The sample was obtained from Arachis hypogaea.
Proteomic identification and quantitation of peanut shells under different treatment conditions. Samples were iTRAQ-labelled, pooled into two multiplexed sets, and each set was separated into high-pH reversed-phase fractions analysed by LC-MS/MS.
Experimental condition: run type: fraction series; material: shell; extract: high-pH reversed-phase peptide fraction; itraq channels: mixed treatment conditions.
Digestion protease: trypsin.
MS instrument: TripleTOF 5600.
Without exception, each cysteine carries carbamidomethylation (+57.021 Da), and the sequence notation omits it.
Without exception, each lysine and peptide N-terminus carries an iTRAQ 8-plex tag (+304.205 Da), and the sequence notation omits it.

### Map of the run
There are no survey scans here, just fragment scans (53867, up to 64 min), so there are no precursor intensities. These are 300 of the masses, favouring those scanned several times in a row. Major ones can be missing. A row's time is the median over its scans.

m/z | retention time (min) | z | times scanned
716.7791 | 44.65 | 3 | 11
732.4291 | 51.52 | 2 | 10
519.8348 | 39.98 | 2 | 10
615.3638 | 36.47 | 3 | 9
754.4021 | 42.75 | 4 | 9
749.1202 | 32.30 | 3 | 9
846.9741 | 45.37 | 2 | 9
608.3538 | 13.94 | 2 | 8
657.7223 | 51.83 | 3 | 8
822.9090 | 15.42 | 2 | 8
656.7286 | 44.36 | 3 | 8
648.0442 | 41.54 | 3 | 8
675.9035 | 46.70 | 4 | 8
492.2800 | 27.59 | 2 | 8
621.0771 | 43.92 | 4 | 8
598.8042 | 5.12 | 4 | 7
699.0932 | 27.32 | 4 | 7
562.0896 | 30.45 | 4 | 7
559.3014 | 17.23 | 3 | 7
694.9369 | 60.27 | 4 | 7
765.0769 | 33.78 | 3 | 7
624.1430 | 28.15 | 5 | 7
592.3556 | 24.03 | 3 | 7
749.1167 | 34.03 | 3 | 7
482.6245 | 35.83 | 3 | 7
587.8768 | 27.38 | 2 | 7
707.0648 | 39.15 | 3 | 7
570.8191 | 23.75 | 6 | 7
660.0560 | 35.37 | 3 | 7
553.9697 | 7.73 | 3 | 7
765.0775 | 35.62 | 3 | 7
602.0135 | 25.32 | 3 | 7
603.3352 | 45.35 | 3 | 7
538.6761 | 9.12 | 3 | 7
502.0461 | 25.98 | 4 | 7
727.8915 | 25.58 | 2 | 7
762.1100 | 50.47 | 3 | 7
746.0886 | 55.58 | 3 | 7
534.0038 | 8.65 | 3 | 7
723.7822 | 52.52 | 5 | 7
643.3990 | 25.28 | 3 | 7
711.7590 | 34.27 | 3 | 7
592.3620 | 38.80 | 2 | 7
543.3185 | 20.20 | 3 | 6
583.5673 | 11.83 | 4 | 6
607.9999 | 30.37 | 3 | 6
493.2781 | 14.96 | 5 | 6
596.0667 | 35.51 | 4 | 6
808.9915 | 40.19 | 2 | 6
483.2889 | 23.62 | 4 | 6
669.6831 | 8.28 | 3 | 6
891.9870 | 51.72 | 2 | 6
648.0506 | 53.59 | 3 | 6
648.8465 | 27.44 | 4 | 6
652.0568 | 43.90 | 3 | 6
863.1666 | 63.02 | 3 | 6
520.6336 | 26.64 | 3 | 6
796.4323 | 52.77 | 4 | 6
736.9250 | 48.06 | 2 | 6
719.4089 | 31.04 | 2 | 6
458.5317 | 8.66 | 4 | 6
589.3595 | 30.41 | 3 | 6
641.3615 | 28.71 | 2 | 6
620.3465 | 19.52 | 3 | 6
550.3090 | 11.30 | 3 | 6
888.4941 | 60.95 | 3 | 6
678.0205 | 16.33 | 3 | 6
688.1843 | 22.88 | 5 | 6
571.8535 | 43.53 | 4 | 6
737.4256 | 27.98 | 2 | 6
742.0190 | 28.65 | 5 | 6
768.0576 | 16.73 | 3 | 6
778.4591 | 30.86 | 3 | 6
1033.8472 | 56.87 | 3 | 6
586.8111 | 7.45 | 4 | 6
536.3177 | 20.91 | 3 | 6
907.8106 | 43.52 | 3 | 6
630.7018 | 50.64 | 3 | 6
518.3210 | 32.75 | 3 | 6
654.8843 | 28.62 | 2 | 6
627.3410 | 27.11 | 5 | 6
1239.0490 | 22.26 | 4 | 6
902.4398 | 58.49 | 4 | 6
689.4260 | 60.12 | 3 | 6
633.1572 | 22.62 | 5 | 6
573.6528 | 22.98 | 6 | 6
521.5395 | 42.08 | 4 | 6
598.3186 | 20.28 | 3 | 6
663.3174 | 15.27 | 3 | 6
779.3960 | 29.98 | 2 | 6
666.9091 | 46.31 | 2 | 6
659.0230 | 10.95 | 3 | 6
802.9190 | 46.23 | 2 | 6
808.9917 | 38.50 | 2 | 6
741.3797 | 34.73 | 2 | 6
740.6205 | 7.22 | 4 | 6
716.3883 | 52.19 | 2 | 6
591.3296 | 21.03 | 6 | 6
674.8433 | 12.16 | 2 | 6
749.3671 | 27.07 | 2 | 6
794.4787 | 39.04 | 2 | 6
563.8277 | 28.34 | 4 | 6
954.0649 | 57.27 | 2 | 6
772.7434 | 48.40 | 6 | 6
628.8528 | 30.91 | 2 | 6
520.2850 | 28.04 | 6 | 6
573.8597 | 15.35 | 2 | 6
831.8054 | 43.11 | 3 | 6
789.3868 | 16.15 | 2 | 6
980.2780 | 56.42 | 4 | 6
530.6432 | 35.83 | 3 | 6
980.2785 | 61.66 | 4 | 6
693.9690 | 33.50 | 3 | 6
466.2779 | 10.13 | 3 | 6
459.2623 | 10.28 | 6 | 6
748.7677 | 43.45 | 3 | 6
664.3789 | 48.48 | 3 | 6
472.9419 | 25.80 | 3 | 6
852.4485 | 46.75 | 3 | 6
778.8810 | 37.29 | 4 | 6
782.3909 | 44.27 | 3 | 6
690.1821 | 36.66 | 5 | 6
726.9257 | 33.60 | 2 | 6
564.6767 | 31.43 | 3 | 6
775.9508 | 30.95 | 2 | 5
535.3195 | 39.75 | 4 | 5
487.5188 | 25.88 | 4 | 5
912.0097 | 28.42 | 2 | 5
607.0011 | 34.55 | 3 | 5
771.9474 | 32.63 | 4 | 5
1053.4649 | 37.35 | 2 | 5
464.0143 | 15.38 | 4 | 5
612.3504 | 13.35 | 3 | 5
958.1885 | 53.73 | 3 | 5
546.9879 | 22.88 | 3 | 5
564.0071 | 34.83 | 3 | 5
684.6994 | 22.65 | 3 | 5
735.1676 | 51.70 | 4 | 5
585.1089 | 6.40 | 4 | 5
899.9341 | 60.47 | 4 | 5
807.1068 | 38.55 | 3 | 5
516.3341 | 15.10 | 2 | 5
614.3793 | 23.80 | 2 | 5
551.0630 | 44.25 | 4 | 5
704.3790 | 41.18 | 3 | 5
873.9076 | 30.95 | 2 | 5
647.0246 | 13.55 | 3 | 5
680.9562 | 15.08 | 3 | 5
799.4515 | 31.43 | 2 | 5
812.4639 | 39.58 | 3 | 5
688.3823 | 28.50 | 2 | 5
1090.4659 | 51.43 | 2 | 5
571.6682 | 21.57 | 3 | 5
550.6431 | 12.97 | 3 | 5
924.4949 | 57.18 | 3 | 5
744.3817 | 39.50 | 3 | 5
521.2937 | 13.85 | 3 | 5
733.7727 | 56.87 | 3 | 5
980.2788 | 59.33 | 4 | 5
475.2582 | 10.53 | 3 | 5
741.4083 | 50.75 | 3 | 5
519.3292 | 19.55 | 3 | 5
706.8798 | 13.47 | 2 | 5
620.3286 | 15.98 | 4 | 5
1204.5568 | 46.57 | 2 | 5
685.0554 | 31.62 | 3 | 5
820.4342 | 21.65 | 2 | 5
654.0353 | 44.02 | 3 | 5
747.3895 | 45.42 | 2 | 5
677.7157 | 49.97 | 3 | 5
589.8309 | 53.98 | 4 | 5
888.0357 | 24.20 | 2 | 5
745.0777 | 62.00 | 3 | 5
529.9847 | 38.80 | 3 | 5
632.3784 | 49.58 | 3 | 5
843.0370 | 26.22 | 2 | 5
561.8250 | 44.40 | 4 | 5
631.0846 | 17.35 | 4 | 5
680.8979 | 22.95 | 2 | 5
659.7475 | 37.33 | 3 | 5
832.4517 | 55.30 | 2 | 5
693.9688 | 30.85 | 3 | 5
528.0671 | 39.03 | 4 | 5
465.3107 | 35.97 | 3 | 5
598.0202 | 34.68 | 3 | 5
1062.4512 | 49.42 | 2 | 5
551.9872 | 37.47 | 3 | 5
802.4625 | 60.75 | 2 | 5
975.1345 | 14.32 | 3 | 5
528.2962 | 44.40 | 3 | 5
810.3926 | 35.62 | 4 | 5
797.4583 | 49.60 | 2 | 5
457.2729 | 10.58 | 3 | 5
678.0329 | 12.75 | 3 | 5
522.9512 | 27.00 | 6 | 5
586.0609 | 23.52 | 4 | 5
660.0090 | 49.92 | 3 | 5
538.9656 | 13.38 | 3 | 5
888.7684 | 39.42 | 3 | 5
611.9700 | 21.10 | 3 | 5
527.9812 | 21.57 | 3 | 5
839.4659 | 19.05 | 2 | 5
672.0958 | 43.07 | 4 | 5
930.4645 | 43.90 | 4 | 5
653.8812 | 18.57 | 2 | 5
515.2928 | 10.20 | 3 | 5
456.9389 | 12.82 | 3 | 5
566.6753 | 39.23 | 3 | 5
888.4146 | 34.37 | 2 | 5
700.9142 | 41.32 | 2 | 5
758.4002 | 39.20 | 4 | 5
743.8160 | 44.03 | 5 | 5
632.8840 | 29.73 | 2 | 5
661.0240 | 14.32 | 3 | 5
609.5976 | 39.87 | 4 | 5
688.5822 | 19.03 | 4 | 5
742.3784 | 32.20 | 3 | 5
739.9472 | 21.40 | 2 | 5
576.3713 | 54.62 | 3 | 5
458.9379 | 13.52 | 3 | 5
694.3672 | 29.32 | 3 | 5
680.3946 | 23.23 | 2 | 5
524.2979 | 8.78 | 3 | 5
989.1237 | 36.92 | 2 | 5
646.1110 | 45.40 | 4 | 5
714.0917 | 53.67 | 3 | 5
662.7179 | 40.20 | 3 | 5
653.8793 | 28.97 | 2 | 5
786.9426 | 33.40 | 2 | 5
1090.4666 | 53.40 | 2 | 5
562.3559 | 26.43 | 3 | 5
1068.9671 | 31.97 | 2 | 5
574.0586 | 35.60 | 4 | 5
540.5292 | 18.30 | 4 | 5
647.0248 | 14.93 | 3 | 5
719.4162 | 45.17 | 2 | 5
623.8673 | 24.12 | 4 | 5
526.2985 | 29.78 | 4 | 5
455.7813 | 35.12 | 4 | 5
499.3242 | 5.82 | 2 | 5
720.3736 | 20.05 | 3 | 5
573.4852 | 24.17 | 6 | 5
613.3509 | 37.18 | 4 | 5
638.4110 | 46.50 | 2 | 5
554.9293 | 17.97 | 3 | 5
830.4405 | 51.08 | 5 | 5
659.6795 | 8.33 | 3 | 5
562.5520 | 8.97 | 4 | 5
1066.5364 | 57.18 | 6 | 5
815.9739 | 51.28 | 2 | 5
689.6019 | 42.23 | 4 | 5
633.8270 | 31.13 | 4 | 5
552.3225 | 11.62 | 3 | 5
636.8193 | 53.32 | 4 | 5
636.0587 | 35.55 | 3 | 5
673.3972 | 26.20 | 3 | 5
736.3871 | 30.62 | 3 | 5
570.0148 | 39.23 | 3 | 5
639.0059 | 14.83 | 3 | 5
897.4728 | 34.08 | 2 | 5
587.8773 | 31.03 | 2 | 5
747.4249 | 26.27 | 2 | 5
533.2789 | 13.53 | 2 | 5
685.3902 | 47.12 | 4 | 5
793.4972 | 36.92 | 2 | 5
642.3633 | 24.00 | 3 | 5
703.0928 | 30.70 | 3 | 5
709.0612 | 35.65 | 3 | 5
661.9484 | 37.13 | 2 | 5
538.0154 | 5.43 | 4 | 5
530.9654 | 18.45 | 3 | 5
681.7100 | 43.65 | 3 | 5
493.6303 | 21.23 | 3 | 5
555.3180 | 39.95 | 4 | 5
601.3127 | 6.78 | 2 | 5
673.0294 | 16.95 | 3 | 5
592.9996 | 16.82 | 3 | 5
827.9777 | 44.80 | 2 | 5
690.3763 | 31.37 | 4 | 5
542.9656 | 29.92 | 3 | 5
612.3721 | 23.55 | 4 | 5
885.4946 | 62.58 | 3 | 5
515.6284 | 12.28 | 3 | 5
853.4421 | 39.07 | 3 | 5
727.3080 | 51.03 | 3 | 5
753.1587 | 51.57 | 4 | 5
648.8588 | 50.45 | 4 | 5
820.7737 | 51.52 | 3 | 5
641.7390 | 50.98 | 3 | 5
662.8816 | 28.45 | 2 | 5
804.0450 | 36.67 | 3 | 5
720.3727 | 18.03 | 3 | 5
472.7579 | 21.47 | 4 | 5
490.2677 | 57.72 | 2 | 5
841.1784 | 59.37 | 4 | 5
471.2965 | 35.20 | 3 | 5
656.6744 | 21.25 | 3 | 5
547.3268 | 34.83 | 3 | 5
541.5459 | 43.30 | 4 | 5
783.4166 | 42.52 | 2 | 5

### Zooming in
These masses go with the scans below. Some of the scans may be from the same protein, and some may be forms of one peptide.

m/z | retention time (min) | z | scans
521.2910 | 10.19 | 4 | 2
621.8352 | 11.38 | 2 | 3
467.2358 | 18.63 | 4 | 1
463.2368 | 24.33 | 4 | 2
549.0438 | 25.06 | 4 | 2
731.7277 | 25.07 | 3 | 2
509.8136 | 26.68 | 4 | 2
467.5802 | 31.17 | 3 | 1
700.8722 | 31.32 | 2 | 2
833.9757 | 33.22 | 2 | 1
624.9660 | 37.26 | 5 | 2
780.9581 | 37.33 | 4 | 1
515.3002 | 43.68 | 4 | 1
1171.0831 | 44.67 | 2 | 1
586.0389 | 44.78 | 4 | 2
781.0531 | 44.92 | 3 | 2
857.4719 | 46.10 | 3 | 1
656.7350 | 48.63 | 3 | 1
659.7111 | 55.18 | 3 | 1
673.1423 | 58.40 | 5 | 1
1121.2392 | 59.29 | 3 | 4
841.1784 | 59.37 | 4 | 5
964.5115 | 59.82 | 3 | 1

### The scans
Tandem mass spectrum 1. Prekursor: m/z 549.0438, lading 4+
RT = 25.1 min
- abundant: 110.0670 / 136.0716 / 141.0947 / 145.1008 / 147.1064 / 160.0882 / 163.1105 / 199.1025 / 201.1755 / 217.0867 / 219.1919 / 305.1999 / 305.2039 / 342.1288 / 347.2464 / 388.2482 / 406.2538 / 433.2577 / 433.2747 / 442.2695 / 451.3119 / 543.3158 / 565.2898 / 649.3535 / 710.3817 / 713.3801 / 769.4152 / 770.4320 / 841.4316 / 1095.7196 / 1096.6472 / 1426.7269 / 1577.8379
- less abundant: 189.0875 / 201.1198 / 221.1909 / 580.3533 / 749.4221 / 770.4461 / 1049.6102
Ions assigned:
713.3801,y13(2+)
433.2747,b1 +Q
769.4152,y7-H2O
841.4316,y8-NH3
649.3535,b3-H2O
Assignment: QFSTPEDLLAGTSNRPR
Assignment confidence: low
Protein: Zinc finger PMZ-type domain-containing protein (Ahy_B10g101127, A0A444WYJ7), if the peptide is right

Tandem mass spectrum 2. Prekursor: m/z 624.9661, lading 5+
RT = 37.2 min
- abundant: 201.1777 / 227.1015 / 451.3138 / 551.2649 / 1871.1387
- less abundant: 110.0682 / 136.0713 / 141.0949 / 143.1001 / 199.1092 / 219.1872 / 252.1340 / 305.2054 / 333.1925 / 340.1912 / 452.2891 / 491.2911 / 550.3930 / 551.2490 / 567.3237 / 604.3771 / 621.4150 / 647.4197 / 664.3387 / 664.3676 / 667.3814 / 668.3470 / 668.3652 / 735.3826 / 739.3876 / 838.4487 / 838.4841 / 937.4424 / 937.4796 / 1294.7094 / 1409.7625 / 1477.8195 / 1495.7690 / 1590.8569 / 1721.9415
Ions assigned:
451.3138,y1 +K
550.3930,y2 +V
621.4150,y3 +A
1294.7094,b10
1495.7690,b12 +NS
1721.9415,b14 +II
739.3876,b12-H2O(2+)
1590.8569,b13-H2O
110.0682,Imm-H
Assignment: ATGLPVHANENSIIPEIPATVAAVK
Assignment confidence: low
Protein: quinol--cytochrome-c reductase (Ahy_B06g084479, A0A444YS04), if the peptide is right

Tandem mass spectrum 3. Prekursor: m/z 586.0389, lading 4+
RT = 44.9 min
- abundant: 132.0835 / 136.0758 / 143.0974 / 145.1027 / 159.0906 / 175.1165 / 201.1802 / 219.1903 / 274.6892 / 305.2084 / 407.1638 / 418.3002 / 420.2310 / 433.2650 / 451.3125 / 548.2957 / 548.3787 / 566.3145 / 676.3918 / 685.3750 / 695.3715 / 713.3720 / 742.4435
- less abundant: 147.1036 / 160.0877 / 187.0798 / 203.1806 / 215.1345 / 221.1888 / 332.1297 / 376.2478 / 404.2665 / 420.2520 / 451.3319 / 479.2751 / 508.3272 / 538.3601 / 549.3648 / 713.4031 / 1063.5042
Ions assigned:
451.3125,y1 +K
538.3601,y2 +S
742.4435,y4 +GF
479.2751,b2 +SS
566.3145,b3 +S
713.3720,b4 +F
548.2957,b3-H2O
695.3715,b4-H2O
Assignment: SSSFFSDFGMDSGFSK
Assignment confidence: fairly high
Protein: Arf-GAP domain-containing protein (Ahy_A01g004093, A0A445EVC7)

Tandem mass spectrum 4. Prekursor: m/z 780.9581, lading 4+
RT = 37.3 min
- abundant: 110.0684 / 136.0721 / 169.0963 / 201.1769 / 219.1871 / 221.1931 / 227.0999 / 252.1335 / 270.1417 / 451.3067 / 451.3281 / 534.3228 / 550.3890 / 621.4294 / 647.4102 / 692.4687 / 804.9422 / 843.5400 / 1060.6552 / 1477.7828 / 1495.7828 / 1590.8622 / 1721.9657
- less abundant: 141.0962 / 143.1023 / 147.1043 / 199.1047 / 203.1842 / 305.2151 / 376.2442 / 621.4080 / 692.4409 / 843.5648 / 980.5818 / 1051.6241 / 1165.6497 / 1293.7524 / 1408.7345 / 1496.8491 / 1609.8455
Ions assigned:
550.3890,y2 +VK
621.4294,y3 +A
692.4687,y4 +A
1060.6552,y8
376.2442,b1 +A
534.3228,b3 +TG
647.4102,b4 +L
843.5400,b6 +PV
980.5818,b7 +H
1051.6241,b8 +A
1165.6497,b9 +N
1408.7345,b11 +EN
1495.7828,b12 +S
804.9422,b13(2+) +I
1721.9657,b14 +I
1477.7828,b12-H2O
1590.8622,b13-H2O
169.0963,internal PA
110.0684,Imm-H
305.2151,whole tag
Assignment: ATGLPVHANENSIIPEIPATVAAVK
Assignment confidence: high
Protein: quinol--cytochrome-c reductase (Ahy_B06g084479, A0A444YS04)

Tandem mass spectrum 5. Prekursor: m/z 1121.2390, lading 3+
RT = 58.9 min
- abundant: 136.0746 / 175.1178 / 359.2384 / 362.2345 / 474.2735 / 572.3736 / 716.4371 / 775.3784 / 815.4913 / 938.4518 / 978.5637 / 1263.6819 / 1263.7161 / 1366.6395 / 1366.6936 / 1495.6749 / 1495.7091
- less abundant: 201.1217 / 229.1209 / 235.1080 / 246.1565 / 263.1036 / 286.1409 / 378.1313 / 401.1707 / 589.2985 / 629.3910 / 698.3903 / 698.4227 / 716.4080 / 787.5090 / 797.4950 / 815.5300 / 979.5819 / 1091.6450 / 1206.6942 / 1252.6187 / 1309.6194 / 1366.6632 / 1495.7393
Ions assigned:
175.1178,y1 +R
246.1565,y2 +A
359.2384,y3 +L
474.2735,y4 +D
589.2985,y5 +D
775.3784,y6 +W
938.4518,y7 +Y
1252.6187,y10 +SNL
1309.6194,y11 +G
1366.6395,y12 +G
1495.6749,y13 +E
362.2345,b1 +G
572.3736,b3 +PL
629.3910,b4 +G
716.4371,b5 +S
815.4913,b6 +V
978.5637,b7 +Y
1091.6450,b8 +L
1263.6819,b10 +DG
229.1209,y4-NH3(2+)
286.1409,y5-H2O(2+)
698.4227,b5-H2O
797.4950,b6-H2O
235.1080,internal DF-CO
263.1036,internal DF
378.1313,internal DFD
401.1707,internal DGID
136.0746,Imm-Y
Assignment: GPLGSVYLDGIDFDIEGGSNLYWDDLAR
Assignment confidence: high
Protein: Acidic endochitinase (DS421_19g668200, A0A6B9VCC1)

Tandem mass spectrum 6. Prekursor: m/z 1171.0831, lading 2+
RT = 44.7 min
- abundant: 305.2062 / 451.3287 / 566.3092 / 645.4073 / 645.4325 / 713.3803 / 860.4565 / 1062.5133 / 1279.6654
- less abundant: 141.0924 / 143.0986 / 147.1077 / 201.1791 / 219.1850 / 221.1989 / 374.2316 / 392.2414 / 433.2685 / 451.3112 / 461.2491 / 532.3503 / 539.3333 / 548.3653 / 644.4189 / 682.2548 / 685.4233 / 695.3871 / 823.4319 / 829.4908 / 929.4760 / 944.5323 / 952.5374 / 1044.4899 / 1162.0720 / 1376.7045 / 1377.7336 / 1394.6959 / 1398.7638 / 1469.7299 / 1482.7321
The same neutral mass as scan 3, at another charge and at about the same time. The peaks in common include that scan's b3, b4 and y1.
Ions assigned:
451.3112,y1 +K
685.4233,y3 +FS
392.2414,b1 +S
566.3092,b3 +SS
713.3803,b4 +F
860.4565,b5 +F
1062.5133,b7 +SD
929.4760,b6-H2O
1044.4899,b7-H2O
1162.0720,p-H2O(2+)
Assignment: SSSFFSDFGMDSGFSK
Assignment confidence: fairly high
Protein: Arf-GAP domain-containing protein (Ahy_A01g004093, A0A445EVC7)

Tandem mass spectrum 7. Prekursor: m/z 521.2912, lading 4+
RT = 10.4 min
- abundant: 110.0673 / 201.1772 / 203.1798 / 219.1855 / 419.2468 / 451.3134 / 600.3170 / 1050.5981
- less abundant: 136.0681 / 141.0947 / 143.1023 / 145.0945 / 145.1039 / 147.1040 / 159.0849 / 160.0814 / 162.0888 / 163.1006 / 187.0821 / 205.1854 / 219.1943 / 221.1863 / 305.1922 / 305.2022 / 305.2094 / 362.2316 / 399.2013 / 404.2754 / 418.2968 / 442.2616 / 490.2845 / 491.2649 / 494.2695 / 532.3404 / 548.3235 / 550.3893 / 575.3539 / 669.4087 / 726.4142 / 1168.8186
Ions assigned:
600.3170,y6
362.2316,b1 +G
532.3404,b3 +AV
669.4087,b4 +H
726.4142,b5 +G
490.2845,b8(2+) +PVG
1050.5981,b9 +A
399.2013,y4-NH3
Assignment: GAVHGPVGAVPHVPSPGSR
Assignment confidence: fairly high
Protein: Uncharacterized protein (Ahy_Scaffold1g107042, A0A444WU83)

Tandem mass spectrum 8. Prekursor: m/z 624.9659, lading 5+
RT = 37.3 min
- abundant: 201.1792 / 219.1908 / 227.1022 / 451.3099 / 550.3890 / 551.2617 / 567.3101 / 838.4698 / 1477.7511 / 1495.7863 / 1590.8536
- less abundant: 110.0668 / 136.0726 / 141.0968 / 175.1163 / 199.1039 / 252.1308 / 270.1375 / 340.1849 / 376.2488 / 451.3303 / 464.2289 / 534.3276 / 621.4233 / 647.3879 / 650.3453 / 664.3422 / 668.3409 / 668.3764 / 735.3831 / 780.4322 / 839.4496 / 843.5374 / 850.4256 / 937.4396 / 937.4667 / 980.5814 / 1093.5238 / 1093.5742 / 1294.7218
The same neutral mass as scan 4, in a different charge state and at about the same time. Shared peaks include scan 4's b1, b3, b6, b7, b12, y2 and y3.
Ions assigned:
451.3099,y1 +K
550.3890,y2 +V
621.4233,y3 +A
376.2488,b1 +A
534.3276,b3 +TG
843.5374,b6 +LPV
980.5814,b7 +H
1294.7218,b10 +ANE
1495.7863,b12 +NS
1477.7511,b12-H2O
1590.8536,b13-H2O
Assignment: ATGLPVHANENSIIPEIPATVAAVK
Assignment confidence: fairly high
Protein: quinol--cytochrome-c reductase (Ahy_B06g084479, A0A444YS04)

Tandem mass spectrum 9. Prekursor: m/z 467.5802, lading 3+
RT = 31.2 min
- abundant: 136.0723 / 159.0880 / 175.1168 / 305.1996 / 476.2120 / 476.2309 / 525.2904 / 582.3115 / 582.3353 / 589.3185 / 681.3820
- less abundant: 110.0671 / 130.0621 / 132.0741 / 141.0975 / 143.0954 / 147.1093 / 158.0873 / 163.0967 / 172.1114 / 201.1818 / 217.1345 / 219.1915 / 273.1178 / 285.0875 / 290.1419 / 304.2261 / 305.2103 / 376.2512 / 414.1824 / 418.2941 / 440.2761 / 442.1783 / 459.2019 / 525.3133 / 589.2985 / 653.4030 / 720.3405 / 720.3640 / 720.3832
Ions assigned:
175.1168,y1 +R
290.1419,y2 +D
589.2985,y4 +LW
720.3405,y5 +M
525.2904,b2 +YG
582.3115,b3 +G
681.3820,b4 +V
273.1178,y2-NH3
440.2761,a1
136.0723,Imm-Y
159.0880,Imm-W
305.2103,whole tag
Assignment: YGGVMLWDR
Assignment confidence: fairly high
Protein: Acidic endochitinase (DS421_19g668200, A0A6B9VCC1)

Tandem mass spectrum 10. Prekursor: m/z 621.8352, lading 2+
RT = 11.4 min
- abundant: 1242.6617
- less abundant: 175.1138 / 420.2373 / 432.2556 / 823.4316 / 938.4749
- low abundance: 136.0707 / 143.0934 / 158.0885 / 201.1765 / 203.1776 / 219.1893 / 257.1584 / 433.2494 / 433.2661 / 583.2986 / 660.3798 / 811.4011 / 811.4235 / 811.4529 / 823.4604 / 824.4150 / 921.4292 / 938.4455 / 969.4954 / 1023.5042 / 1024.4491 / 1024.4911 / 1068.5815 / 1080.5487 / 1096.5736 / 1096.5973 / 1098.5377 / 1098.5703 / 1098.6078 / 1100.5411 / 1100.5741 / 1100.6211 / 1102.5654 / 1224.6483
Ions assigned:
432.2556,y4
660.3798,y6 +ID
823.4316,y7 +Y
420.2373,b1 +D
583.2986,b2 +Y
811.4235,b4 +ID
969.4954,b6 +SA
257.1584,y2-NH3
1242.6617,p
Assignment: DYIDSAVR
Assignment confidence: high
Protein: 40S ribosomal protein S3 (Ahy_A01g001693, A0A0A6ZDX8)

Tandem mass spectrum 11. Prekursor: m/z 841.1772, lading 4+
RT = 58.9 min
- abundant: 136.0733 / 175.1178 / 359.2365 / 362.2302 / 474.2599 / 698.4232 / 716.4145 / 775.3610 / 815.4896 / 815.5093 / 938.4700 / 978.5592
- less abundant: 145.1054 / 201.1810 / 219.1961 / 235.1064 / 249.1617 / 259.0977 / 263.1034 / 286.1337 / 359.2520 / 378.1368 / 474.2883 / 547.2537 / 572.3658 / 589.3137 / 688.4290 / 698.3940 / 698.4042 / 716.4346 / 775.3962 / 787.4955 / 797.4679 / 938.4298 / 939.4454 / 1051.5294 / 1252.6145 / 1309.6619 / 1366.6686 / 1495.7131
Same neutral mass as scan 5, in a different charge state and at about the same time. The peaks in common include scan 5's b1, b3, b6, b7, y1, y3, y6 and y10.
Ions assigned:
175.1178,y1 +R
359.2365,y3 +LA
474.2599,y4 +D
775.3610,y6 +WD
938.4298,y7 +Y
1051.5294,y8 +L
1252.6145,y10 +SN
362.2302,b1 +G
572.3658,b3 +PL
716.4145,b5 +GS
815.4896,b6 +V
978.5592,b7 +Y
698.4232,b5-H2O
797.4679,b6-H2O
688.4290,a5
787.4955,a6
136.0733,Imm-Y
Assignment: GPLGSVYLDGIDFDIEGGSNLYWDDLAR
Assignment confidence: fairly high
Protein: Acidic endochitinase (DS421_19g668200, A0A6B9VCC1)

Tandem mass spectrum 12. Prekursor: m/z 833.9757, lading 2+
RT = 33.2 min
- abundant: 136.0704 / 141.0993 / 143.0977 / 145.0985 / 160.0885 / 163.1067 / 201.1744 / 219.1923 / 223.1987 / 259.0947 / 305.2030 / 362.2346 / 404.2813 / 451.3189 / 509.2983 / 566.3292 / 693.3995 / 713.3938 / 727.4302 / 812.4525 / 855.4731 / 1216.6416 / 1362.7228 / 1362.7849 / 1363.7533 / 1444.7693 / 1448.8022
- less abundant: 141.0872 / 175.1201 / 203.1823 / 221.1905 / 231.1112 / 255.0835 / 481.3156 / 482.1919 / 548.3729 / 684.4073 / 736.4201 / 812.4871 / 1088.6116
Ions assigned:
451.3189,y1 +K
727.4302,y3 +FE
855.4731,y4 +Q
362.2346,b1 +G
509.2983,b2 +F
566.3292,b3 +G
713.3938,b4 +F
812.4525,b5 +V
1216.6416,b8 +QFE
481.3156,a2
Assignment: GFGFVQFEK
Assignment confidence: high
Protein: Polyadenylate-binding protein (Ahy_A08g037932, A0A445BS64)

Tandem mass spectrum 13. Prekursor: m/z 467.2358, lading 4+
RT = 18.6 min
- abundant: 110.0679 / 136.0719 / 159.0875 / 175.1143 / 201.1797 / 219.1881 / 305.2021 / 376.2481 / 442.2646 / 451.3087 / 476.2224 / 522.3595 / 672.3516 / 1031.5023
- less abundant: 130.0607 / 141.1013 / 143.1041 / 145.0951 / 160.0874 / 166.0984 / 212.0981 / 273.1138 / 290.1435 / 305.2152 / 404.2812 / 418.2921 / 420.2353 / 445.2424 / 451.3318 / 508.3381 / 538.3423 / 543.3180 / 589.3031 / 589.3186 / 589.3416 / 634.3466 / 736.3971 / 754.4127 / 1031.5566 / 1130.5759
Compared with scan 9, the neutral mass is about 465.20 Da heavier. The peaks in common include scan 9's y1, y2 and y4.
Ions assigned:
175.1143,y1 +R
290.1435,y2 +D
476.2224,y3 +W
589.3031,y4 +L
442.2646,b1 +H
543.3180,b2 +T
754.4127,b4 +PN
1031.5023,b7 +YGG
1130.5759,b8 +V
273.1138,y2-NH3
736.3971,b4-H2O
110.0679,Imm-H
136.0719,Imm-Y
159.0875,Imm-W
Assignment: HTPNYGGVM(ox)LWDR
Assignment confidence: high
Protein: Acidic endochitinase (DS421_19g668200, A0A6B9VCC1)

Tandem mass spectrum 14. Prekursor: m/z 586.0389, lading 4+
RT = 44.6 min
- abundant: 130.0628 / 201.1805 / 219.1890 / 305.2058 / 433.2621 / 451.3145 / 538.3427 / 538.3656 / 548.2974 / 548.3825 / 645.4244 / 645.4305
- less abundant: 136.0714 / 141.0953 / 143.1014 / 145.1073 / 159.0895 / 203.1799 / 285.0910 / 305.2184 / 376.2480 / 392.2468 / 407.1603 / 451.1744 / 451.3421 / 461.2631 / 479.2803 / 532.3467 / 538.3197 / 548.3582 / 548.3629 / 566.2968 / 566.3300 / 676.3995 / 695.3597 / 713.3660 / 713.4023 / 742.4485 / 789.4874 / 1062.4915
Same precursor as scan 3 and at about the same time. The peaks in common include that scan's b2, b4, y1 and y4.
Ions assigned:
451.3145,y1 +K
538.3427,y2 +S
742.4485,y4 +GF
392.2468,b1 +S
479.2803,b2 +S
566.2968,b3 +S
713.3660,b4 +F
1062.4915,b7 +FSD
461.2631,b2-H2O
548.2974,b3-H2O
695.3597,b4-H2O
538.3197,a3
Assignment: SSSFFSDFGMDSGFSK
Assignment confidence: fairly high
Protein: Arf-GAP domain-containing protein (Ahy_A01g004093, A0A445EVC7)

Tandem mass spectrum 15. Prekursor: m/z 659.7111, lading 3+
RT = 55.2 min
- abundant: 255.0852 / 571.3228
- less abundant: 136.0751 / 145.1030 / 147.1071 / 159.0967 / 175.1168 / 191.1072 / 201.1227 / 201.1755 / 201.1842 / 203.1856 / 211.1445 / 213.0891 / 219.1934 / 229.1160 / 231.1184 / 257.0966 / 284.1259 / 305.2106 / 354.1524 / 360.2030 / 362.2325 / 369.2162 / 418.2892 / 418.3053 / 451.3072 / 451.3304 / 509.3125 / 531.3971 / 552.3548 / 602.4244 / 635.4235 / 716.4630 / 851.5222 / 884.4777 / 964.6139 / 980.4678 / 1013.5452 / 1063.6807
Ions assigned:
175.1168,y1 +R
571.3228,y5
884.4777,y8 +ALE
1013.5452,y9 +E
418.2892,b1 +I
602.4244,b3 +LA
716.4630,b4 +N
Assignment: ILANTFEALEPDALR
Assignment confidence: high
Protein: Glycosyltransferase (Ahy_B03g068753, A0A445AAQ7)

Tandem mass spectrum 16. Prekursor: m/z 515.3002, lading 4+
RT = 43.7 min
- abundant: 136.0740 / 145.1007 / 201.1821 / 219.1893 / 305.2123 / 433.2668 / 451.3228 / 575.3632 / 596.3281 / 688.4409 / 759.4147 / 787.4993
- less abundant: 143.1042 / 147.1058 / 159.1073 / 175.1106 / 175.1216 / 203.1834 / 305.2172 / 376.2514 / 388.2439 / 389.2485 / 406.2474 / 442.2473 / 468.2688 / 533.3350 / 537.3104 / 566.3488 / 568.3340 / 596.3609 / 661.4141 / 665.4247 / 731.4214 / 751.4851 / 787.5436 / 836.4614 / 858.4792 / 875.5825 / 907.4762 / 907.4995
Ions assigned:
451.3228,y1 +K
566.3488,y2 +D
665.4247,y3 +V
537.3104,b2 +TM
836.4614,b5 +LGE
907.4762,b6 +A
136.0740,Imm-Y
305.2172,whole tag
Assignment: TMLGEALYPLVDK
Assignment confidence: high
Protein: Polyadenylate-binding protein (Ahy_A08g037932, A0A445BS64)

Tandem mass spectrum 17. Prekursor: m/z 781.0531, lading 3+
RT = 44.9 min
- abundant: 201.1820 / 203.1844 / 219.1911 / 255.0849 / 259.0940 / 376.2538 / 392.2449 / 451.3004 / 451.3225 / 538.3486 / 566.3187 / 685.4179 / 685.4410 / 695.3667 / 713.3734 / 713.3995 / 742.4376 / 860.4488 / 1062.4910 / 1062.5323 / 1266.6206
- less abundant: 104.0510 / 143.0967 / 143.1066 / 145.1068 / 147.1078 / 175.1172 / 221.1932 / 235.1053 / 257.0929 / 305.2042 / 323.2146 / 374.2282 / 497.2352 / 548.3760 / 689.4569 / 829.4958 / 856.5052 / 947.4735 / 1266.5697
Same neutral mass as scan 3, in a different charge state and at about the same time. Recurring here: that scan's b3, b4, y1, y2 and y4.
Ions assigned:
451.3225,y1 +K
538.3486,y2 +S
685.4179,y3 +F
742.4376,y4 +G
392.2449,b1 +S
566.3187,b3 +SS
713.3734,b4 +F
860.4488,b5 +F
947.4735,b6 +S
1062.4910,b7 +D
1266.5697,b9 +FG
695.3667,b4-H2O
104.0510,Imm-M
Assignment: SSSFFSDFGMDSGFSK
Assignment confidence: high
Protein: Arf-GAP domain-containing protein (Ahy_A01g004093, A0A445EVC7)

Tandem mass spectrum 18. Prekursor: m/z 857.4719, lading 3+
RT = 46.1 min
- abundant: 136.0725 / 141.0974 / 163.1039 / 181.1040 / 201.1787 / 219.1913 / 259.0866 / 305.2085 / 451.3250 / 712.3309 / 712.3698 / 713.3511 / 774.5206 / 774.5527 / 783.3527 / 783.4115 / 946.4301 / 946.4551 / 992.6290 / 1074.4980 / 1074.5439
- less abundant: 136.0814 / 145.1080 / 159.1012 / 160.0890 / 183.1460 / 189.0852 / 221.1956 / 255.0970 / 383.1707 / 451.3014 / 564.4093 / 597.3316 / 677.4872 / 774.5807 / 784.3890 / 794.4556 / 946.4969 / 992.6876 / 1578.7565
Ions assigned:
451.3250,y1 +K
564.4093,y2 +I
677.4872,y3 +L
774.5527,y4 +P
992.6290,y6 +FA
597.3316,b2 +YE
946.4551,b5 +DAY
1074.4980,b6 +Q
1578.7565,b10
Assignment: YEDAYQYQNVFAPLIK
Assignment confidence: fairly high
Protein: Uncharacterized protein (Ahy_Scaffold1g107042, A0A444WU83)

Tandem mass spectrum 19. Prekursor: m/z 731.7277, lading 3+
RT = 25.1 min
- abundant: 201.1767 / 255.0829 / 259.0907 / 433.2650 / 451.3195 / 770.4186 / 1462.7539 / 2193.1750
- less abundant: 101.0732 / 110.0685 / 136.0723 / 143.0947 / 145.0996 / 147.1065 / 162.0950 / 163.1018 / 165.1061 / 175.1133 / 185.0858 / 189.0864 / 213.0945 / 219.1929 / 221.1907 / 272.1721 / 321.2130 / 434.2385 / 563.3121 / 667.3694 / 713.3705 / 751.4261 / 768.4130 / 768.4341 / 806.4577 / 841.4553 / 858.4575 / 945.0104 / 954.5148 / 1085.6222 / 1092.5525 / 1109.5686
Ions assigned:
272.1721,y2 +PR
858.4575,y8
713.3705,y13(2+)
433.2650,b1 +Q
667.3694,b3 +FS
768.4130,b4 +T
954.5148,y9-NH3
563.3121,b2-NH3
Assignment: QFSTPEDLLAGTSNRPR
Assignment confidence: fairly high
Protein: Zinc finger PMZ-type domain-containing protein (Ahy_B10g101127, A0A444WYJ7)

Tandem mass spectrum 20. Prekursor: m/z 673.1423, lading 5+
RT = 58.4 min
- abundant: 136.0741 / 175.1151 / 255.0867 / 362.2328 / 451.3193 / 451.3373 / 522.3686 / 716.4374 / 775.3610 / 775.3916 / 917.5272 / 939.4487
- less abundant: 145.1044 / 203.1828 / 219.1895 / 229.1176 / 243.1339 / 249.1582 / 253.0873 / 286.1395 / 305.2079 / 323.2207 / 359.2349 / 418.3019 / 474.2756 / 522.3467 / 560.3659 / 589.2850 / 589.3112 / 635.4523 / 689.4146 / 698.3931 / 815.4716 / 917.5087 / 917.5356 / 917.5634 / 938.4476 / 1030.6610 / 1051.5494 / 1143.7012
Same neutral mass as scan 11, in a different charge state and at about the same time. Shared peaks include scan 11's b1, y3, y6 and y7.
Ions assigned:
359.2349,y3 +LAR
474.2756,y4 +D
589.2850,y5 +D
775.3610,y6 +W
938.4476,y7 +Y
362.2328,b1 +G
716.4374,b5
286.1395,internal LDG
136.0741,Imm-Y
Assignment: GPLGSVYLDGIDFDIEGGSNLYWDDLAR
Assignment confidence: low
Close rivals: GPFGSVYLDGIDLDIEGGSNLYWDDLAR (very low)
Protein: Acidic endochitinase (DS421_19g668200, A0A6B9VCC1), if the peptide is right

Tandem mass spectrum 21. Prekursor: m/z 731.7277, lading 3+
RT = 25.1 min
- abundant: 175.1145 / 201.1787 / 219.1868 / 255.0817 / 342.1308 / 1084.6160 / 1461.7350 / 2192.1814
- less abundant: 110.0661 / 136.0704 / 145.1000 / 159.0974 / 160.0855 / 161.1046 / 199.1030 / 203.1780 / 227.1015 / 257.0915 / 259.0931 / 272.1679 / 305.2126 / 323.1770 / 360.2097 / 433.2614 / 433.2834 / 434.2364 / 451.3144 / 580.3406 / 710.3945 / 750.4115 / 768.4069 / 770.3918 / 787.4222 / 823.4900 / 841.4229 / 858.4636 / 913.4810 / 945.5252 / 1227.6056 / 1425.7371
The same precursor as scan 19 and at about the same time. Shared peaks include scan 19's b1, b4, y2 and y8.
Ions assigned:
272.1679,y2 +PR
787.4222,y7
858.4636,y8 +A
1084.6160,y10 +LL
1425.7371,y13 +PED
433.2614,b1 +Q
580.3406,b2 +F
768.4069,b4 +ST
770.3918,y7-NH3
841.4229,y8-NH3
750.4115,b4-H2O
342.1308,internal PED
305.2126,whole tag
Assignment: QFSTPEDLLAGTSNRPR
Assignment confidence: fairly high
Protein: Zinc finger PMZ-type domain-containing protein (Ahy_B10g101127, A0A444WYJ7)

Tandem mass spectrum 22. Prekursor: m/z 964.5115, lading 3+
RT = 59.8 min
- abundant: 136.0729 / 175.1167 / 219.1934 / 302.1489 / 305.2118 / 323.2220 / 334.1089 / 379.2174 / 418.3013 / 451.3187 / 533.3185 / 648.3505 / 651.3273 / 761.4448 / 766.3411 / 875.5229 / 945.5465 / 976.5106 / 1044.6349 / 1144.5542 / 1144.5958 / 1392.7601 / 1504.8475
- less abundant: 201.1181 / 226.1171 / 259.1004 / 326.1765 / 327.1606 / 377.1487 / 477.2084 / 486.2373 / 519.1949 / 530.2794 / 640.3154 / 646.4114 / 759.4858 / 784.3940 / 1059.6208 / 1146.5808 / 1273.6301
Ions assigned:
175.1167,y1 +R
651.3273,y6
766.3411,y7 +D
1144.5542,y11
1273.6301,y12 +E
418.3013,b1 +I
533.3185,b2 +D
648.3505,b3 +D
761.4448,b4 +L
945.5465,b6 +IA
136.0729,Imm-Y
305.2118,whole tag
Assignment: IDDLIANSMDILEPAPIDAYGNAR
Assignment confidence: fairly high
Protein: 5-formyltetrahydrofolate cyclo-ligase (Ahy_A05g025786, A0A445D9F7)

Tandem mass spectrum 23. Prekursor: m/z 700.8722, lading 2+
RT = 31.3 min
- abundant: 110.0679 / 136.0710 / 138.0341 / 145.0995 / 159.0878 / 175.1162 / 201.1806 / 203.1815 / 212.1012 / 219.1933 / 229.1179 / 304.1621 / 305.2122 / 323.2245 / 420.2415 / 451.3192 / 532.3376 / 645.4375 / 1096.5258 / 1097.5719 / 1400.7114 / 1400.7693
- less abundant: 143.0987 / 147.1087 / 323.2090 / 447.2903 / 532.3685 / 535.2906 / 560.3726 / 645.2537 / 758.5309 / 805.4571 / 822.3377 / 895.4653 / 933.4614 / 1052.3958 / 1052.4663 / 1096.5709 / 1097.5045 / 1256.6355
Ions assigned:
175.1162,y1 +R
933.4614,y8
305.2122,whole tag
Assignment: YGGVMLWDR
Assignment confidence: fairly high
Protein: Acidic endochitinase (DS421_19g668200, A0A6B9VCC1)

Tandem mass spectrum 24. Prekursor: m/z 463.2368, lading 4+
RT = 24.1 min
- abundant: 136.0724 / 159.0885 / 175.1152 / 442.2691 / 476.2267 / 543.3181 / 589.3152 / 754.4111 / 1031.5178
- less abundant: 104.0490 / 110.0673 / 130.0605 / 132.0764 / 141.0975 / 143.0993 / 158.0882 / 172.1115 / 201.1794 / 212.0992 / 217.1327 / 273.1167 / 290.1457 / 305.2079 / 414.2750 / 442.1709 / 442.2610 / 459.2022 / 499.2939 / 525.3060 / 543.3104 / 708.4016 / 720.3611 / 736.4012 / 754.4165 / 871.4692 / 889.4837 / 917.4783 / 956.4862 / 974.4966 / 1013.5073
Compared with scan 13, this peptide measures about 16.00 Da lighter. Shared peaks include scan 13's b1, b2, b4, b7, y2, y3 and y4.
Ions assigned:
290.1457,y2 +DR
476.2267,y3 +W
589.3152,y4 +L
720.3611,y5 +M
442.2691,b1 +H
543.3181,b2 +T
754.4165,b4 +PN
917.4783,b5 +Y
974.4966,b6 +G
1031.5178,b7 +G
273.1167,y2-NH3
459.2022,y3-NH3
525.3060,b2-H2O
736.4012,b4-H2O
956.4862,b6-H2O
1013.5073,b7-H2O
414.2750,a1
889.4837,a5
Assignment: HTPNYGGVMLWDR
Assignment confidence: high
Protein: Acidic endochitinase (DS421_19g668200, A0A6B9VCC1)

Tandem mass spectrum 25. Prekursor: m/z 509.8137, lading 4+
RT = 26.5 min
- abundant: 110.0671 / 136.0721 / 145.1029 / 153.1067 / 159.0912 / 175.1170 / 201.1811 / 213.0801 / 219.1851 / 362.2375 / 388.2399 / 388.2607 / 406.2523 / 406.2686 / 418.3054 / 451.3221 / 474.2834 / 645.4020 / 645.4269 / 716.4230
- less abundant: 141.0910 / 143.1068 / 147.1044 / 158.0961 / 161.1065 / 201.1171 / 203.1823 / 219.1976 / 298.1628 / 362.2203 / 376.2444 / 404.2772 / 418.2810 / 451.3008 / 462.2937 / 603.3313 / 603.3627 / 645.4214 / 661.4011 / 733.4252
Ions assigned:
451.3221,y1 +K
645.4214,y3 +PP
474.2834,y10(3+)
406.2523,b1 +T
Assignment: TPLPDIVTIHPPK
Assignment confidence: fairly high
Protein: 40S ribosomal protein S3 (Ahy_A01g001693, A0A0A6ZDX8)

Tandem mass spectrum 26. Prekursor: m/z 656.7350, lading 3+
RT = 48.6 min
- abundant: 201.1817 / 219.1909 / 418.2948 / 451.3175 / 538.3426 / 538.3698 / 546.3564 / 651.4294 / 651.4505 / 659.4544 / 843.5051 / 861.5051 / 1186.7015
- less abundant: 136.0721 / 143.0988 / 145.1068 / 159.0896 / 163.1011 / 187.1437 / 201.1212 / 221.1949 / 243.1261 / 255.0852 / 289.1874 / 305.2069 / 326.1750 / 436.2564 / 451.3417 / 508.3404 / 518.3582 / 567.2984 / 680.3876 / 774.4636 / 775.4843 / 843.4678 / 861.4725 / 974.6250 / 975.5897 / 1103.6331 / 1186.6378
Ions assigned:
451.3175,y1 +K
538.3426,y2 +S
651.4294,y3 +L
418.2948,b1 +L
546.3564,b2 +Q
774.4636,b4 +ID
861.5051,b5 +S
1103.6331,b7 +LE
518.3582,a2
Assignment: LQIDSLETILSK
Assignment confidence: high
Protein: MAR-binding filament-like protein (Ahy_A09g046570, A0A445BQ74)

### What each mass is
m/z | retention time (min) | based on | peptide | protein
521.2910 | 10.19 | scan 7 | GAVHGPVGAVPHVPSPGSR | Uncharacterized protein (A0A444WU83)
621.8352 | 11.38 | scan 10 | DYIDSAVR | 40S ribosomal protein S3 (A0A0A6ZDX8)
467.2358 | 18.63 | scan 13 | HTPNYGGVM(ox)LWDR | Acidic endochitinase (A0A6B9VCC1)
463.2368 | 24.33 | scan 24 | HTPNYGGVMLWDR | Acidic endochitinase (A0A6B9VCC1)
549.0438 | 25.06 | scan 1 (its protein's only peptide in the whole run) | QFSTPEDLLAGTSNRPR (uncertain) | Zinc finger PMZ-type domain-containing protein (A0A444WYJ7), if the peptide is right (rests on one peptide)
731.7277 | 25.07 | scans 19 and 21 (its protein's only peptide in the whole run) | QFSTPEDLLAGTSNRPR | Zinc finger PMZ-type domain-containing protein (A0A444WYJ7) (rests on one peptide)
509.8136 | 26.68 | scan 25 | TPLPDIVTIHPPK | 40S ribosomal protein S3 (A0A0A6ZDX8)
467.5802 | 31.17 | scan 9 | YGGVMLWDR | Acidic endochitinase (A0A6B9VCC1)
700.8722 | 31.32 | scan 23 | YGGVMLWDR | Acidic endochitinase (A0A6B9VCC1)
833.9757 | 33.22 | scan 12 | GFGFVQFEK | Polyadenylate-binding protein (A0A445BS64)
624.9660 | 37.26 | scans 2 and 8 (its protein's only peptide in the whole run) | ATGLPVHANENSIIPEIPATVAAVK | quinol--cytochrome-c reductase (A0A444YS04) (rests on one peptide)
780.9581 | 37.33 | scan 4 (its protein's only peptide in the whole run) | ATGLPVHANENSIIPEIPATVAAVK | quinol--cytochrome-c reductase (A0A444YS04) (rests on one peptide)
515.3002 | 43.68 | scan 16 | TMLGEALYPLVDK | Polyadenylate-binding protein (A0A445BS64)
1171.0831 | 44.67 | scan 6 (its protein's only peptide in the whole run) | SSSFFSDFGMDSGFSK | Arf-GAP domain-containing protein (A0A445EVC7) (rests on one peptide)
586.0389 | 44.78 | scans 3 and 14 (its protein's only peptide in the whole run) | SSSFFSDFGMDSGFSK | Arf-GAP domain-containing protein (A0A445EVC7) (rests on one peptide)
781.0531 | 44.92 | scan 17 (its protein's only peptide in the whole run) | SSSFFSDFGMDSGFSK | Arf-GAP domain-containing protein (A0A445EVC7) (rests on one peptide)
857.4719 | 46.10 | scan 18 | YEDAYQYQNVFAPLIK | Uncharacterized protein (A0A444WU83)
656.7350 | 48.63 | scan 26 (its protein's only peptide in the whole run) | LQIDSLETILSK | MAR-binding filament-like protein (A0A445BQ74) (rests on one peptide)
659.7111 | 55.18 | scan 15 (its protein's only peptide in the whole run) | ILANTFEALEPDALR | Glycosyltransferase (A0A445AAQ7) (rests on one peptide)
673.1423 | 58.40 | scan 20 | GPLGSVYLDGIDFDIEGGSNLYWDDLAR (uncertain) | Acidic endochitinase (A0A6B9VCC1), if the peptide is right
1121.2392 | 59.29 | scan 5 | GPLGSVYLDGIDFDIEGGSNLYWDDLAR | Acidic endochitinase (A0A6B9VCC1)
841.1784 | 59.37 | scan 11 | GPLGSVYLDGIDFDIEGGSNLYWDDLAR | Acidic endochitinase (A0A6B9VCC1)
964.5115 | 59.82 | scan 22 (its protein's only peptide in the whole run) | IDDLIANSMDILEPAPIDAYGNAR | 5-formyltetrahydrofolate cyclo-ligase (A0A445D9F7) (rests on one peptide)

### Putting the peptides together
- Scans 5, 9, 11, 13, 23 and 24: 3 peptides of Acidic endochitinase (DS421_19g668200, A0A6B9VCC1). These scans cover residues 138-165 and 273-285 of its 339 residues. Scan 20 may belong here too.
- Scans 7 and 18: 2 peptides of Uncharacterized protein (Ahy_Scaffold1g107042, A0A444WU83). These scans cover residues 311-326 and 1019-1037 of its 1264 residues.
- Scans 10 and 25: 2 peptides of 40S ribosomal protein S3 (Ahy_A01g001693, A0A0A6ZDX8). These scans cover residues 167-174 and 203-215 of its 244 residues.
- Scans 12 and 16: 2 peptides of Polyadenylate-binding protein (Ahy_A08g037932, A0A445BS64). These scans cover residues 157-165 and 560-572 of its 640 residues.